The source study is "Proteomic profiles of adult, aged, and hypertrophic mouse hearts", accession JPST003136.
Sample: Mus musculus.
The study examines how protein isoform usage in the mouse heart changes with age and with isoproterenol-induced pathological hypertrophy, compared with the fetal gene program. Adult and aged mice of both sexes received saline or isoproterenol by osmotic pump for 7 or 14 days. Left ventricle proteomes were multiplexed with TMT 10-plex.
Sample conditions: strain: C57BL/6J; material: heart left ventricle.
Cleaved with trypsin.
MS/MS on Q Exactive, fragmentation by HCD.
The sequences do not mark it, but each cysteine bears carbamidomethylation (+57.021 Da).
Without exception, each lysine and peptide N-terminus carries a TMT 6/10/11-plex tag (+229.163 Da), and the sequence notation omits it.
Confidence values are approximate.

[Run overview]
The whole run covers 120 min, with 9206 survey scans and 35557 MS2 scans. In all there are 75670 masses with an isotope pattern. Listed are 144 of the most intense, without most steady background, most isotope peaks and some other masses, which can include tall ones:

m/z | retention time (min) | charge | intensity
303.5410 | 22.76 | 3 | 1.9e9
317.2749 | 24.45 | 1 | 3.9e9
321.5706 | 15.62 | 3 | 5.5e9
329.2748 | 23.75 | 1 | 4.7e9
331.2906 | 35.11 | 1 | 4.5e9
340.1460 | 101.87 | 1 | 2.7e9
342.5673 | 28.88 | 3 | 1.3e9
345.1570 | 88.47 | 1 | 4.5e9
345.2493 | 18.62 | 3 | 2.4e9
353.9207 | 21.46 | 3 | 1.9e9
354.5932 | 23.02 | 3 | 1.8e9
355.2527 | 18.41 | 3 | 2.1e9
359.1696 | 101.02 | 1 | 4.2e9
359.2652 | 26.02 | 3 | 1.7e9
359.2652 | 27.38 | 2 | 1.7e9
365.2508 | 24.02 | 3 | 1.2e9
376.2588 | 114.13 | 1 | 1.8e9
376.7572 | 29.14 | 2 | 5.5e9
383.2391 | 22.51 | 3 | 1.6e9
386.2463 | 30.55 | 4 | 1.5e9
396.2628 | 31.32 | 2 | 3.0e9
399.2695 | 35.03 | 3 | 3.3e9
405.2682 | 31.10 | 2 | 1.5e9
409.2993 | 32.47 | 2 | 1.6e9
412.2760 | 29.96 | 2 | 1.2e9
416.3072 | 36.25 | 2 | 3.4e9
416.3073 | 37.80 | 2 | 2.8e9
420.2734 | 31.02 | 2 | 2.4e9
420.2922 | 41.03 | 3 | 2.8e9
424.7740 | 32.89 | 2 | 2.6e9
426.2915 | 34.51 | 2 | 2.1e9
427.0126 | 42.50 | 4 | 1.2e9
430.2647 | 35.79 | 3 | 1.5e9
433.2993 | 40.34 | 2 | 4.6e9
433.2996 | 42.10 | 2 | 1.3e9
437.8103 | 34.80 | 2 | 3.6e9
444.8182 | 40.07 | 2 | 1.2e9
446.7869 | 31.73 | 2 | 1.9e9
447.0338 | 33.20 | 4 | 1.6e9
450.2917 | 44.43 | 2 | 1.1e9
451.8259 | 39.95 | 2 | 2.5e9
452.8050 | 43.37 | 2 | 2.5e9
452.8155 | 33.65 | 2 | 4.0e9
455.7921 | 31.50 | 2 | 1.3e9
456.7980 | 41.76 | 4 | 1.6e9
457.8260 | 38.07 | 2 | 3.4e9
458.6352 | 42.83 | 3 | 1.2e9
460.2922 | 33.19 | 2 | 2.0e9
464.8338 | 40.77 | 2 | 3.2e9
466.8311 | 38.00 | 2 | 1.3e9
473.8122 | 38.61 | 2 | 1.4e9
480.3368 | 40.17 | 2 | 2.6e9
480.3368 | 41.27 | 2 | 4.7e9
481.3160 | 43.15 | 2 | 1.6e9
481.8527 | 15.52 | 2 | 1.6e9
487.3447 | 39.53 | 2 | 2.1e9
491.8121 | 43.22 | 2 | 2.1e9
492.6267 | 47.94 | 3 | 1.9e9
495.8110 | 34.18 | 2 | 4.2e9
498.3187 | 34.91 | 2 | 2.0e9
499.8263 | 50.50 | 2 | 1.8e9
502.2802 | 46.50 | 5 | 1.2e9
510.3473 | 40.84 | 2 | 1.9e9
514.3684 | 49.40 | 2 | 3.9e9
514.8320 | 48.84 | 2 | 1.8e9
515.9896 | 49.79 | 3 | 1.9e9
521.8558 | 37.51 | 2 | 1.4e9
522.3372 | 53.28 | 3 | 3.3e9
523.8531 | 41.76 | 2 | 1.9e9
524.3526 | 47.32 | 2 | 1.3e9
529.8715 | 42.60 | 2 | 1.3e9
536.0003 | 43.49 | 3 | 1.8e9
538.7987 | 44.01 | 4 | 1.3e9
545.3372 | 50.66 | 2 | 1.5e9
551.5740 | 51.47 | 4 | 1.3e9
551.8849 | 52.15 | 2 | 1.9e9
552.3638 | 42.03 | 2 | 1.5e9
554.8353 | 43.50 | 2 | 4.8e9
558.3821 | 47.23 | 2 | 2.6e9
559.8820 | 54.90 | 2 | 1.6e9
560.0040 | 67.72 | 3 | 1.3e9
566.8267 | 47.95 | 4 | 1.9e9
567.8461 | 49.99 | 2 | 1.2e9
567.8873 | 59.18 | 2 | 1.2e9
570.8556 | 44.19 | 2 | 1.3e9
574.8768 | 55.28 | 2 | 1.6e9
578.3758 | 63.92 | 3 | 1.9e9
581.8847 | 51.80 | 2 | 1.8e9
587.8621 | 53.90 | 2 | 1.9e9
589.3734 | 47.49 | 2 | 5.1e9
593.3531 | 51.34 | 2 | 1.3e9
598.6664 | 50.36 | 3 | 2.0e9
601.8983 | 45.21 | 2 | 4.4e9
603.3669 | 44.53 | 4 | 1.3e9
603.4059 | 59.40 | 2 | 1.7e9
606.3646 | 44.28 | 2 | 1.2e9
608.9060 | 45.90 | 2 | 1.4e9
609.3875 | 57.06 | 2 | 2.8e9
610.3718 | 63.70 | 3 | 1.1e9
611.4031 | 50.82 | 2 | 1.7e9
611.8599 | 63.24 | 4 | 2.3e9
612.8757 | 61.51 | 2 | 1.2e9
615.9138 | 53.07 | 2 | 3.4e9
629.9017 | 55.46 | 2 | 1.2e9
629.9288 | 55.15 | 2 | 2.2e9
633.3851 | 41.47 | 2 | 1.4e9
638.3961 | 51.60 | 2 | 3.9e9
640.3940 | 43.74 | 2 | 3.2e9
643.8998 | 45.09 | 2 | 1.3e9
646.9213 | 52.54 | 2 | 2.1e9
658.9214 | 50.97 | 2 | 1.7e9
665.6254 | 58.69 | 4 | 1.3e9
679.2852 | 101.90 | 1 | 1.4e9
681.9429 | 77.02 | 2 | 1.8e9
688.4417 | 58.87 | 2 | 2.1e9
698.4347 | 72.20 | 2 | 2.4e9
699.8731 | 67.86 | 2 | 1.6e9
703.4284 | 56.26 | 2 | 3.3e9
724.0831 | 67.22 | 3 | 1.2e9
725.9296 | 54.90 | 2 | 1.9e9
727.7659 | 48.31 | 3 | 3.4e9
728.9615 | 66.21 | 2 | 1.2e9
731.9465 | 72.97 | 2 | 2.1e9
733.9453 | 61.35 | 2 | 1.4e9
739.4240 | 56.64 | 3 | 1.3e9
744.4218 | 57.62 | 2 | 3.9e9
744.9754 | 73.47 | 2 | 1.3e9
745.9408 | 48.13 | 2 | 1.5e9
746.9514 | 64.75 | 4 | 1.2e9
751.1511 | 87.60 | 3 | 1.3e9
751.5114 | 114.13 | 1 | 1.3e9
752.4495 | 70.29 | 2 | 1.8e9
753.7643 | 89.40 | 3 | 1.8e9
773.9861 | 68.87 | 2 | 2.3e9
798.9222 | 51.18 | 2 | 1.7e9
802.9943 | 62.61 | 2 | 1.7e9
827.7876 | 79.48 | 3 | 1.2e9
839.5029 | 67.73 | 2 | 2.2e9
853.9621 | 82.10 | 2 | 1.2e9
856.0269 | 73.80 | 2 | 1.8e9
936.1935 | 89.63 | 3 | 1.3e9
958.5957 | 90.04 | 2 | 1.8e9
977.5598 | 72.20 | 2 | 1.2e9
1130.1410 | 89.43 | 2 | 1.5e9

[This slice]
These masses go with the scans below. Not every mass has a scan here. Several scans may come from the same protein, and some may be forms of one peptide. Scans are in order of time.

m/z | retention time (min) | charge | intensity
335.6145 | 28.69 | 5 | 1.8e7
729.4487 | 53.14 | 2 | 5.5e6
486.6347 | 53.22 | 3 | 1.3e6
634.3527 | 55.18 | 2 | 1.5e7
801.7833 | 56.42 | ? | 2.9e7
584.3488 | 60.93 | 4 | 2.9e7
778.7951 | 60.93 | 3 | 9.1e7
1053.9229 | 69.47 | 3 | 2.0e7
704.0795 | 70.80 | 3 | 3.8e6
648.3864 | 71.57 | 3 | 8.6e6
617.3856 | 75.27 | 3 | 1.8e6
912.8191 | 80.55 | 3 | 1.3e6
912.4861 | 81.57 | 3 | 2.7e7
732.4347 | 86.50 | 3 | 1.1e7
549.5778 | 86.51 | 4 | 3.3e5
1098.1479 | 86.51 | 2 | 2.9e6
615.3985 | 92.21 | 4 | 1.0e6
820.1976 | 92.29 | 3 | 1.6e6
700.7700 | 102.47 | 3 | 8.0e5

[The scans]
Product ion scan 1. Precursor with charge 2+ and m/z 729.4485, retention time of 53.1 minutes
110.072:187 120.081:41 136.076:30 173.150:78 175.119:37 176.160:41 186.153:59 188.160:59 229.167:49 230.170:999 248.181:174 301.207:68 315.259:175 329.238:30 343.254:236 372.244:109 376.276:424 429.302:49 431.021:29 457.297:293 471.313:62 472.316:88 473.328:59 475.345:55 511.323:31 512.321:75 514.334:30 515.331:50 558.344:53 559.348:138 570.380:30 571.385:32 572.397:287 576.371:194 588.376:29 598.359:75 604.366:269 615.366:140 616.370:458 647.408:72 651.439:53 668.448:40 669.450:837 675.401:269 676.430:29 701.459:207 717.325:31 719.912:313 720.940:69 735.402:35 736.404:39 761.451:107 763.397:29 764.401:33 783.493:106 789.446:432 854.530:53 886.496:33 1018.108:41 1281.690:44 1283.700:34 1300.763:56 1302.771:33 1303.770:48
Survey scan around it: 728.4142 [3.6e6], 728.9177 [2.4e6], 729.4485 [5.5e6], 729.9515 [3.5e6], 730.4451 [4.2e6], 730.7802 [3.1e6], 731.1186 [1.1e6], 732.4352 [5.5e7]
Assigned peaks: 376.276 [y1 +K], 475.345 [y2 +V], 572.397 [y3 +P], 669.450 [y4 +P], 783.493 [y5 +N], 854.530 [y6 +A], 343.254 [b1 +L], 457.297 [b2 +N], 604.366 [b3 +F], 675.401 [b4 +A], 789.446 [b5 +N], 886.496 [b6 +P], 651.439 [y4-H2O], 315.259 [a1], 429.302 [a2], 576.371 [a3], 647.408 [a4], 761.451 [a5], 720.940 [p-NH3²⁺], 120.081 [imm. F], 230.170 [whole tag]
Call: LNFANPPVK - 99%
Protein: Dual specificity mitogen-activated protein kinase kinase 4 (Map2k4, P47809)

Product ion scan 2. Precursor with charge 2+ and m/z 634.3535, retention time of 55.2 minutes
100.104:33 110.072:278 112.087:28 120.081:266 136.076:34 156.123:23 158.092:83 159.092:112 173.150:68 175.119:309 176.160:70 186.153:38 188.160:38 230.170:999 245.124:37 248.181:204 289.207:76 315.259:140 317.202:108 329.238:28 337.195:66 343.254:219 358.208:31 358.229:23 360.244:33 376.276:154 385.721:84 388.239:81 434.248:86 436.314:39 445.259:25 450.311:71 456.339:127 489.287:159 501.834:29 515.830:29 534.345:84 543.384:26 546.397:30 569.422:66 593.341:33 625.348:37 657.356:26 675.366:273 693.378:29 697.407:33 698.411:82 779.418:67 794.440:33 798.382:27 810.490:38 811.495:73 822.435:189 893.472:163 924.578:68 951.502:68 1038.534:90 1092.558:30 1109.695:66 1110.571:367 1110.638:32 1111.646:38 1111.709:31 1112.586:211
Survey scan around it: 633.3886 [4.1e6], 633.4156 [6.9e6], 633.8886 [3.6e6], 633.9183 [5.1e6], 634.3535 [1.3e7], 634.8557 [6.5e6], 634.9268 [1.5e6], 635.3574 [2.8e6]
Assigned peaks: 175.119 [y1 +R], 593.341 [y5], 779.418 [y6 +W], 951.502 [y8 +AT], 317.202 [b1 +S], 388.239 [b2 +A], 489.287 [b3 +T], 675.366 [b4 +W], 822.435 [b5 +F], 893.472 [b6 +A], 158.092 [y1-NH3], 245.124 [y2-NH3], 358.208 [y3-NH3], 657.356 [b4-H2O], 289.207 [a1], 360.244 [a2], 794.440 [a5], 625.348 [p-H2O²⁺], 112.087 [imm. R-NH3], 120.081 [imm. F], 159.092 [imm. W], 230.170 [whole tag]
Call: SATWFALSR - 99%
Protein: Sodium/potassium-transporting ATPase subunit alpha-1 (Atp1a1, Q8VDN2)

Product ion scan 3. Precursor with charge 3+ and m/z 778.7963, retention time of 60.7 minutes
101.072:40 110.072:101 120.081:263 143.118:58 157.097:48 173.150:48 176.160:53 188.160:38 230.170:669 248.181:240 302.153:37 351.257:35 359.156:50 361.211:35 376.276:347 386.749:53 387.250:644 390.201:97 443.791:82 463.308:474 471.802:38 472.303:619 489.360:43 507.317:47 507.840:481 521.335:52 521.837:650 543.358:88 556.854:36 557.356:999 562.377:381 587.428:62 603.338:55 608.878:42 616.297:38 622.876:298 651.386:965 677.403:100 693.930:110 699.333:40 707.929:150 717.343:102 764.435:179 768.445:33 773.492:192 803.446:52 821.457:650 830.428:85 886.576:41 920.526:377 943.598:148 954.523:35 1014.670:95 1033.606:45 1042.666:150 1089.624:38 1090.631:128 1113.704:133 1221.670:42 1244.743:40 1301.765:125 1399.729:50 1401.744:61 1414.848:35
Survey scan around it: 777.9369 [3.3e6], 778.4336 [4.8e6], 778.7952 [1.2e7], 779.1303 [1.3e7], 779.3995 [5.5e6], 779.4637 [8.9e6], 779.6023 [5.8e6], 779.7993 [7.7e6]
Assigned peaks: 376.276 [y1 +K], 463.308 [y2 +S], 562.377 [y3 +V], 677.403 [y4 +D], 764.435 [y5 +S], 821.457 [y6 +G], 920.526 [y7 +V], 1033.606 [y8 +I], 1090.631 [y9 +G], 1221.670 [y10 +M], 587.428 [b1 +K], 773.492 [b3 +AD], 387.250 [b3²⁺], 886.576 [b4 +I], 443.791 [b4²⁺], 943.598 [b5 +G], 472.303 [b5²⁺], 1042.666 [b6 +V], 521.837 [b6²⁺], 1113.704 [b7 +A], 557.356 [b7²⁺], 1244.743 [b8 +M], 622.876 [b8²⁺], 1301.765 [b9 +G], 651.386 [b9²⁺], 1414.848 [b10 +I], 707.929 [b10²⁺], 803.446 [y6-H2O], 1014.670 [a6], 157.097 [internal-GV], 302.153 [internal-VAM], 359.156 [internal-VGSD], 230.170 [whole tag]
Call: KADIGVAMGIVGSDVSK - 99%
Protein: Sodium/potassium-transporting ATPase subunit alpha-1 (Atp1a1, Q8VDN2)

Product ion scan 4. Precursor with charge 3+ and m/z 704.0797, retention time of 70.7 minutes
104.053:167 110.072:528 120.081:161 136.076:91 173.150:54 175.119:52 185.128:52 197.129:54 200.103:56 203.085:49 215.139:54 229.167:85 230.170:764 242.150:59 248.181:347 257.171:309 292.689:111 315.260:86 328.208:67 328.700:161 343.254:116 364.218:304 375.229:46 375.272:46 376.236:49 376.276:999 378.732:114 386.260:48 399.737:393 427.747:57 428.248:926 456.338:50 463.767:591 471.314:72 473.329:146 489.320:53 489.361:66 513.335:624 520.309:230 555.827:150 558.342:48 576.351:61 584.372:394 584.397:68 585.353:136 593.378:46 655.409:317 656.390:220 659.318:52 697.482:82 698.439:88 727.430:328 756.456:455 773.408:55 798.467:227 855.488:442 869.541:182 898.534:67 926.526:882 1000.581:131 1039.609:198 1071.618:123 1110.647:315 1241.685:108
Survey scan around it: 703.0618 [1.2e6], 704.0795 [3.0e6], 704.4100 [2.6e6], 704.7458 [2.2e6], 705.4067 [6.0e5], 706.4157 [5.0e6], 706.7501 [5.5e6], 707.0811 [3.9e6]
Assigned peaks: 376.276 [y1 +K], 513.335 [y2 +H], 257.171 [y2²⁺], 584.372 [y3 +A], 292.689 [y3²⁺], 655.409 [y4 +A], 328.208 [y4²⁺], 756.456 [y5 +T], 378.732 [y5²⁺], 869.541 [y6 +L], 1000.581 [y7 +M], 1071.618 [y8 +A], 343.254 [b1 +L], 471.314 [b2 +Q], 585.353 [b3 +N], 656.390 [b4 +A], 727.430 [b5 +A], 798.467 [b6 +A], 855.488 [b7 +G], 926.526 [b8 +A], 1039.609 [b9 +L], 1110.647 [b10 +A], 1241.685 [b11 +M], 315.260 [a1], 898.534 [a8], 185.128 [internal-AL], 197.129 [internal-LT-H2O], 200.103 [internal-AAG], 203.085 [internal-AM], 215.139 [internal-LT], 242.150 [internal-GAL], 104.053 [imm. M], 110.072 [imm. H], 230.170 [whole tag]
Call: LQNAAAGALAMLTAAHK - 99%
Protein: Protein unc-45 homolog B (Unc45b, Q8CGY6)

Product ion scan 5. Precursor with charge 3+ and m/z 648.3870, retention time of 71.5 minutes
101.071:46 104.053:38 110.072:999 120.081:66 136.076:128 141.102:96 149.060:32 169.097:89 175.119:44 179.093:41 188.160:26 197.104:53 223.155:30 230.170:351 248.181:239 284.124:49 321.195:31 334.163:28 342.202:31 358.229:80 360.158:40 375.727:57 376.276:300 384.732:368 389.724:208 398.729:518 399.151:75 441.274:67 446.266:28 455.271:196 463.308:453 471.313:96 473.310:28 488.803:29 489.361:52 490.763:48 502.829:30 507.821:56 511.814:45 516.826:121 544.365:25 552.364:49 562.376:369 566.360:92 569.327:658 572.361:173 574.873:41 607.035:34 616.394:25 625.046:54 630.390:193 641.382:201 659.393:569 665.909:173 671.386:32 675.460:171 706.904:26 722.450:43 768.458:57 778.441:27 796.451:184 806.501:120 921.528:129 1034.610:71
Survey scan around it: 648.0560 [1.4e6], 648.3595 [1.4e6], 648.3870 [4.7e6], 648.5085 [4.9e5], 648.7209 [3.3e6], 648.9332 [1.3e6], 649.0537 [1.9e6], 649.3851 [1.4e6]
Assigned peaks: 376.276 [y1 +K], 463.308 [y2 +S], 562.376 [y3 +V], 675.460 [y4 +L], 806.501 [y5 +M], 921.528 [y6 +D], 1034.610 [y7 +L], 358.229 [b1 +Q], 471.313 [b2 +I], 572.361 [b3 +T], 659.393 [b4 +S], 796.451 [b5 +H], 398.729 [b5²⁺], 455.271 [b6²⁺ +L], 511.814 [b7²⁺ +L], 569.327 [b8²⁺ +D], 223.155 [y2-H2O²⁺], 641.382 [b4-H2O], 778.441 [b5-H2O], 389.724 [b5-H2O²⁺], 446.266 [b6-H2O²⁺], 544.365 [a3], 768.458 [a5], 342.202 [internal-LLD], 360.158 [internal-LDM], 101.071 [imm. Q], 104.053 [imm. M], 110.072 [imm. H], 230.170 [whole tag]
Call: QITSHLLDMLVSK - 99%
Protein: Protein unc-45 homolog B (Unc45b, Q8CGY6)

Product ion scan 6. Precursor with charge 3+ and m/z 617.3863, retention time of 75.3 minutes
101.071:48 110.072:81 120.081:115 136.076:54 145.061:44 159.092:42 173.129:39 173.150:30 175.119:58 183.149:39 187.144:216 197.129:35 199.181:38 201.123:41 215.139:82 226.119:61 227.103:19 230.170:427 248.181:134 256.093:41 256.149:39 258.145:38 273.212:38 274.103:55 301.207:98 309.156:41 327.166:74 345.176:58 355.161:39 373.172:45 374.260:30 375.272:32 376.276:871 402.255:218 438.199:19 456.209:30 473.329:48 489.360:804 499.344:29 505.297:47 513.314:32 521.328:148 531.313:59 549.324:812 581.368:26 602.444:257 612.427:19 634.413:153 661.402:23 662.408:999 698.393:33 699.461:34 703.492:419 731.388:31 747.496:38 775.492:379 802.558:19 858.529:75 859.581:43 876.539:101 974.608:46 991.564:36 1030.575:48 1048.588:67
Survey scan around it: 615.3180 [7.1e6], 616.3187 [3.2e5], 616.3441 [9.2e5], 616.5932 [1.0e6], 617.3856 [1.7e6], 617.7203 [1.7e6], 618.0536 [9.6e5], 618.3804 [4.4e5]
Assigned peaks: 376.276 [y1 +K], 489.360 [y2 +L], 602.444 [y3 +L], 703.492 [y4 +T], 802.558 [y5 +V], 859.581 [y6 +G], 974.608 [y7 +N[+0.9840]], 301.207 [b1 +A], 402.255 [b2 +T], 549.324 [b3 +F], 662.408 [b4 +I], 775.492 [b5 +I], 876.539 [b6 +T], 991.564 [b7 +N[+0.9840]], 1048.588 [b8 +G], 531.313 [b3-H2O], 858.529 [b6-H2O], 1030.575 [b8-H2O], 273.212 [a1], 374.260 [a2], 521.328 [a3], 634.413 [a4], 747.496 [a5], 173.129 [internal-VT-CO], 187.144 [internal-IT-CO], 197.129 [internal-IT-H2O], 201.123 [internal-VT], 215.139 [internal-IT], 256.093 [internal-TN[+0.9840]G-H2O], 258.145 [internal-GVT], 274.103 [internal-TN[+0.9840]G], 373.172 [internal-TN[+0.9840]GV], 120.081 [imm. F], 230.170 [whole tag]
Call: ATFIITN[+0.9840]GVTLLK - 99%
Protein: Protein unc-45 homolog B (Unc45b, Q8CGY6)

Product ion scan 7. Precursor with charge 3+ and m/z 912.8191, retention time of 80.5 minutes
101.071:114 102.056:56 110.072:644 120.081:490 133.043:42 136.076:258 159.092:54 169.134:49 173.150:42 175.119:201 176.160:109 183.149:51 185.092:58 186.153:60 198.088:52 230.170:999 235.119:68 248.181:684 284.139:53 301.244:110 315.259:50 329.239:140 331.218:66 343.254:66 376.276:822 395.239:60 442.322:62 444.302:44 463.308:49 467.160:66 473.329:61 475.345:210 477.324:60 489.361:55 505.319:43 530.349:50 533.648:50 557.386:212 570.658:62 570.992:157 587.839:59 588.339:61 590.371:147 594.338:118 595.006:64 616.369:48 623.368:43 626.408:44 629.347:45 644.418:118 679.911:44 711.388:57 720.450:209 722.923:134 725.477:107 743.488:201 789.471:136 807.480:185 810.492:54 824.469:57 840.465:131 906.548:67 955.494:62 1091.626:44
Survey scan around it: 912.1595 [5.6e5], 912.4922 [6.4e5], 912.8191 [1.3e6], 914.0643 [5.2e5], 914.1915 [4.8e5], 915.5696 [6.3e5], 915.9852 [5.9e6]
Assigned peaks: 376.276 [y1 +K], 475.345 [y2 +V], 590.371 [y3 +D], 840.465 [y5 +SY], 955.494 [y6 +N[+0.9840]], 331.218 [b1 +T], 444.302 [b2 +I], 557.386 [b3 +L], 720.450 [b4 +Y], 807.480 [b5 +S], 906.548 [b6 +V], 1091.626 [b8 +AN], 789.471 [b5-H2O], 133.043 [imm. C(cam)], 136.076 [imm. Y], 230.170 [whole tag]
Call: TILYSVANTLVNCTN[+0.9840]SYDVK selected as M+2 - 85%
Protein: Protein unc-45 homolog B (Unc45b, Q8CGY6)

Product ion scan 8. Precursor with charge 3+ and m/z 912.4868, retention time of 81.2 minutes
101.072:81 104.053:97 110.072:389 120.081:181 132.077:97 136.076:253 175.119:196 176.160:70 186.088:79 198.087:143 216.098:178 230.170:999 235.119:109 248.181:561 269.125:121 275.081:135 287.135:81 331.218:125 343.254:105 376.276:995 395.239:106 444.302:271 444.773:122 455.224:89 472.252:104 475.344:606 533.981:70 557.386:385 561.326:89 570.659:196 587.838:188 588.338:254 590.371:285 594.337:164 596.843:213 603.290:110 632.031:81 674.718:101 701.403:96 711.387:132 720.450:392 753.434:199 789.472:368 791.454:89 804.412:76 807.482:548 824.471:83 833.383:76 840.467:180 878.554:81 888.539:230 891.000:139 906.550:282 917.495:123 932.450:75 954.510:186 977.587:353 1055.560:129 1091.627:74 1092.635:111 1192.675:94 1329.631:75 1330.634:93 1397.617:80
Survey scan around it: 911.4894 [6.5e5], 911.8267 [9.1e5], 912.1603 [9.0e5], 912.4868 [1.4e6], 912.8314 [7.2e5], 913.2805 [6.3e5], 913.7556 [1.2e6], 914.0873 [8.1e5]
Assigned peaks: 376.276 [y1 +K], 475.344 [y2 +V], 590.371 [y3 +D], 753.434 [y4 +Y], 840.467 [y5 +S], 954.510 [y6 +N], 1055.560 [y7 +T], 1329.631 [y9 +NC], 331.218 [b1 +T], 444.302 [b2 +I], 557.386 [b3 +L], 720.450 [b4 +Y], 807.482 [b5 +S], 906.550 [b6 +V], 977.587 [b7 +A], 1091.627 [b8 +N], 1192.675 [b9 +T], 789.472 [b5-H2O], 888.539 [b6-H2O], 878.554 [a6], 186.088 [internal-AN], 198.087 [internal-NT-H2O], 216.098 [internal-NT], 269.125 [internal-ANT-H2O], 275.081 [internal-NC], 287.135 [internal-ANT], 136.076 [imm. Y], 230.170 [whole tag], 1092.635 [b8+i], 1330.634 [y9+i]
Call: TILYSVANTLVNCTNSYDVK selected as M+2 - 50%; else TILYSVANTLVN[+0.9840]CTNSYDVK selected as M+1 - 50%
A deamidated peptide is hard to tell from a heavier isotope of the unmodified one.
Protein: Protein unc-45 homolog B (Unc45b, Q8CGY6)

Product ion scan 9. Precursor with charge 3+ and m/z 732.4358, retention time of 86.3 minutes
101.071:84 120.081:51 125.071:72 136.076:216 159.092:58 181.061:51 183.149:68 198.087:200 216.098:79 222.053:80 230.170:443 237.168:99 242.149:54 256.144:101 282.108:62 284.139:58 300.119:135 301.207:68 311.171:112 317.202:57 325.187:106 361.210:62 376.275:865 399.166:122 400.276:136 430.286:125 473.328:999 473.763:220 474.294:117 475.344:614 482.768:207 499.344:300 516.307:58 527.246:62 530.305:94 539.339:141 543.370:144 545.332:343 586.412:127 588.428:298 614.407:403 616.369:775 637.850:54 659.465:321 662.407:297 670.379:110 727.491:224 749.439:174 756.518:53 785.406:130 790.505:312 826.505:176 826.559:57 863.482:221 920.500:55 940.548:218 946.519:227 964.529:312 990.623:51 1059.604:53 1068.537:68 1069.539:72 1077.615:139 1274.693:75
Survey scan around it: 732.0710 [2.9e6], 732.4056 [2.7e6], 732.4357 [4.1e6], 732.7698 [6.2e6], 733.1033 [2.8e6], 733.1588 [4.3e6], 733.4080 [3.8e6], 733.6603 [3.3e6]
Assigned peaks: 376.275 [y1 +K], 475.344 [y2 +V], 588.428 [y3 +I], 659.465 [y4 +A], 790.505 [y5 +M], 990.623 [y7 +SI], 301.207 [b1 +A], 400.276 [b2 +V], 499.344 [b3 +V], 662.407 [b4 +Y], 749.439 [b5 +S], 863.482 [b6 +N], 964.529 [b7 +T], 1077.615 [b8 +I], 946.519 [b7-H2O], 1059.604 [b8-H2O], 1274.693 [b10-H2O], 101.071 [imm. Q], 136.076 [imm. Y], 230.170 [whole tag]
Call: AVVYSNTIQSIMAIVK - 99%
Protein: Guanine nucleotide-binding protein G(i) subunit alpha-2 (Gnai2, P08752)

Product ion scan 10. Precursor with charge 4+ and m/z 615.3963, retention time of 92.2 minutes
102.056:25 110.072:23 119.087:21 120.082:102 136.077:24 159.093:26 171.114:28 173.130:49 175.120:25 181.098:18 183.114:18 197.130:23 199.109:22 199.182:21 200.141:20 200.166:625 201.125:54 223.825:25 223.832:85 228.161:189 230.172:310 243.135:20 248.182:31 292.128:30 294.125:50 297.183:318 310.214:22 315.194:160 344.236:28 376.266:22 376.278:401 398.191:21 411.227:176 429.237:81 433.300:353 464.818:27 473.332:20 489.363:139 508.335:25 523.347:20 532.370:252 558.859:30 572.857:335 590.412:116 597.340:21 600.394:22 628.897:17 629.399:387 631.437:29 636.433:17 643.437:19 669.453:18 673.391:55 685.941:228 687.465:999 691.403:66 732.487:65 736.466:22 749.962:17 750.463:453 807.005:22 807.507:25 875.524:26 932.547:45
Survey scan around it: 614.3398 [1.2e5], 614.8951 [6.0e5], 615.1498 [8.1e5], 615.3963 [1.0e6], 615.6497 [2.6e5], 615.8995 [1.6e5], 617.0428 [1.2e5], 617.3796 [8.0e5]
Assigned peaks: 376.278 [y1 +K], 433.300 [y2 +G], 532.370 [y3 +V], 631.437 [y4 +V], 732.487 [y5 +T], 464.818 [b4²⁺], 508.335 [b5²⁺ +S], 572.857 [b6²⁺ +E], 629.399 [b7²⁺ +L], 685.941 [b8²⁺ +L], 750.463 [b9²⁺ +E], 807.005 [b10²⁺ +I], 429.237 [internal-LVES], 102.056 [imm. E], 230.172 [whole tag], 807.507 [b10²⁺+i]
Call: KLVESELLEILTVVGK selected as M+1 - 99%
Protein: Protein unc-45 homolog B (Unc45b, Q8CGY6)

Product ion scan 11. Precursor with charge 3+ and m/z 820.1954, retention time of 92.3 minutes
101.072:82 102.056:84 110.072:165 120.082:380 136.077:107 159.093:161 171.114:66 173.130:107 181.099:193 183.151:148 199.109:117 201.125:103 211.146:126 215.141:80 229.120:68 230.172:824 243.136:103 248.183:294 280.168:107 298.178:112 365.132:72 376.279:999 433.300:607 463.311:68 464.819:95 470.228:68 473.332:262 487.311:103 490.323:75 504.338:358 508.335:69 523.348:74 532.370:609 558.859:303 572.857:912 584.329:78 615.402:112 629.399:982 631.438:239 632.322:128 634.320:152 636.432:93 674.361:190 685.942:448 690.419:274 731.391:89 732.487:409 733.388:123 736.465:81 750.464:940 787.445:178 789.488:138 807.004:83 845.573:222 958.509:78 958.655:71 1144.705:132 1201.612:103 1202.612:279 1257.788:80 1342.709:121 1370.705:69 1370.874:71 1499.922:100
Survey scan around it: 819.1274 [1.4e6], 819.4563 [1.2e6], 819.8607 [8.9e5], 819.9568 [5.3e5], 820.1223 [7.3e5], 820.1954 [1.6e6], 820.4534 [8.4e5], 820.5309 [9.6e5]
Assigned peaks: 376.279 [y1 +K], 433.300 [y2 +G], 532.370 [y3 +V], 631.438 [y4 +V], 732.487 [y5 +T], 845.573 [y6 +L], 958.655 [y7 +I], 464.819 [b4²⁺], 508.335 [b5²⁺ +S], 1144.705 [b6 +E], 572.857 [b6²⁺], 1257.788 [b7 +L], 629.399 [b7²⁺], 1370.874 [b8 +L], 685.942 [b8²⁺], 1499.922 [b9 +E], 750.464 [b9²⁺], 807.004 [b10²⁺ +I], 173.130 [internal-TV-CO], 201.125 [internal-TV], 215.141 [internal-LT], 229.120 [internal-VE], 243.136 [internal-EL], 102.056 [imm. E], 230.172 [whole tag]
Call: KLVESELLEILTVVGK selected as M+1 - 99%
Protein: Protein unc-45 homolog B (Unc45b, Q8CGY6)

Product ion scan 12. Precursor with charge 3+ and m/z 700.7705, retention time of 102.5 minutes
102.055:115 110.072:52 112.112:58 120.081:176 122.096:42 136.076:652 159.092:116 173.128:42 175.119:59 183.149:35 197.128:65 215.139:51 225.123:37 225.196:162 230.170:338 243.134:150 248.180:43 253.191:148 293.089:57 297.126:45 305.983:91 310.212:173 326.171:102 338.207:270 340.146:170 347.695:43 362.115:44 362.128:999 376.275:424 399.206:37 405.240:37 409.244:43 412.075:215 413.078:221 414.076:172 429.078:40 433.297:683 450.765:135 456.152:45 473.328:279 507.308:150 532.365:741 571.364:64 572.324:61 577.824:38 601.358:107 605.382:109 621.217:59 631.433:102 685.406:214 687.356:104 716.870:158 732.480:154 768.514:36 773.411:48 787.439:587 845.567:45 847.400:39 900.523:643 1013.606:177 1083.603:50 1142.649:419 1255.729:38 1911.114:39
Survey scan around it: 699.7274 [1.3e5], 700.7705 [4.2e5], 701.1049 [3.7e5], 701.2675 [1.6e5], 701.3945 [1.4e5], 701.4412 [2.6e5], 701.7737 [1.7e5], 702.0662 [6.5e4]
Assigned peaks: 376.275 [y1 +K], 433.297 [y2 +G], 532.365 [y3 +V], 631.433 [y4 +V], 732.480 [y5 +T], 845.567 [y6 +L], 571.364 [b3 +LVE], 787.439 [b5 +SE], 900.523 [b6 +L], 1013.606 [b7 +L], 1142.649 [b8 +E], 1255.729 [b9 +I], 102.055 [imm. E], 230.170 [whole tag]
Call: LVESELLEILTVVGK - 99%
Protein: Protein unc-45 homolog B (Unc45b, Q8CGY6)

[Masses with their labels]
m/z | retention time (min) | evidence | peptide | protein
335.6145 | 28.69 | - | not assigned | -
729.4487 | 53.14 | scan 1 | LNFANPPVK | Map2k4
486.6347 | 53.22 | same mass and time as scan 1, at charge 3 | LNFANPPVK | Map2k4
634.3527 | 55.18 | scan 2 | SATWFALSR | Atp1a1
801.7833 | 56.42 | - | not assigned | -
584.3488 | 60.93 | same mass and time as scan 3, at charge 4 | KADIGVAMGIVGSDVSK | Atp1a1
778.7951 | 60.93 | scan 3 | KADIGVAMGIVGSDVSK | Atp1a1
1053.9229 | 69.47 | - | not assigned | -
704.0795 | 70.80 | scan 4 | LQNAAAGALAMLTAAHK | Unc45b
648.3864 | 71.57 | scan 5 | QITSHLLDMLVSK | Unc45b
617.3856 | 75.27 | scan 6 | ATFIITN[+0.9840]GVTLLK | Unc45b
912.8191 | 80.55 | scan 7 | TILYSVANTLVNCTN[+0.9840]SYDVK selected as M+2 | Unc45b
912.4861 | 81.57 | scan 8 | TILYSVANTLVNCTNSYDVK selected as M+2 (uncertain) | Unc45b
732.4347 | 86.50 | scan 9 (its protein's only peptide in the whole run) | AVVYSNTIQSIMAIVK | Gnai2 (rests on one peptide)
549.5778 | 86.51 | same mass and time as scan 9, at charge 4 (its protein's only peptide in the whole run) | AVVYSNTIQSIMAIVK | Gnai2 (rests on one peptide)
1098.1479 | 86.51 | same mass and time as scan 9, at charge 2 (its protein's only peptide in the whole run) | AVVYSNTIQSIMAIVK | Gnai2 (rests on one peptide)
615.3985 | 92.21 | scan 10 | KLVESELLEILTVVGK selected as M+1 | Unc45b
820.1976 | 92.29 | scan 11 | KLVESELLEILTVVGK selected as M+1 | Unc45b
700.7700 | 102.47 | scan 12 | LVESELLEILTVVGK | Unc45b

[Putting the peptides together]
- Scans 2 and 3: 2 peptides of Sodium/potassium-transporting ATPase subunit alpha-1 (Atp1a1, Q8VDN2). These scans cover residues 415-423 and 727-743 of its 1023 residues.
- Scans 4, 5, 6, 7, 8, 10, 11 and 12: 6 peptides of Protein unc-45 homolog B (Unc45b, Q8CGY6). These scans cover residues 277-289, 455-467, 570-589, 820-836 and 885-900 of its 931 residues.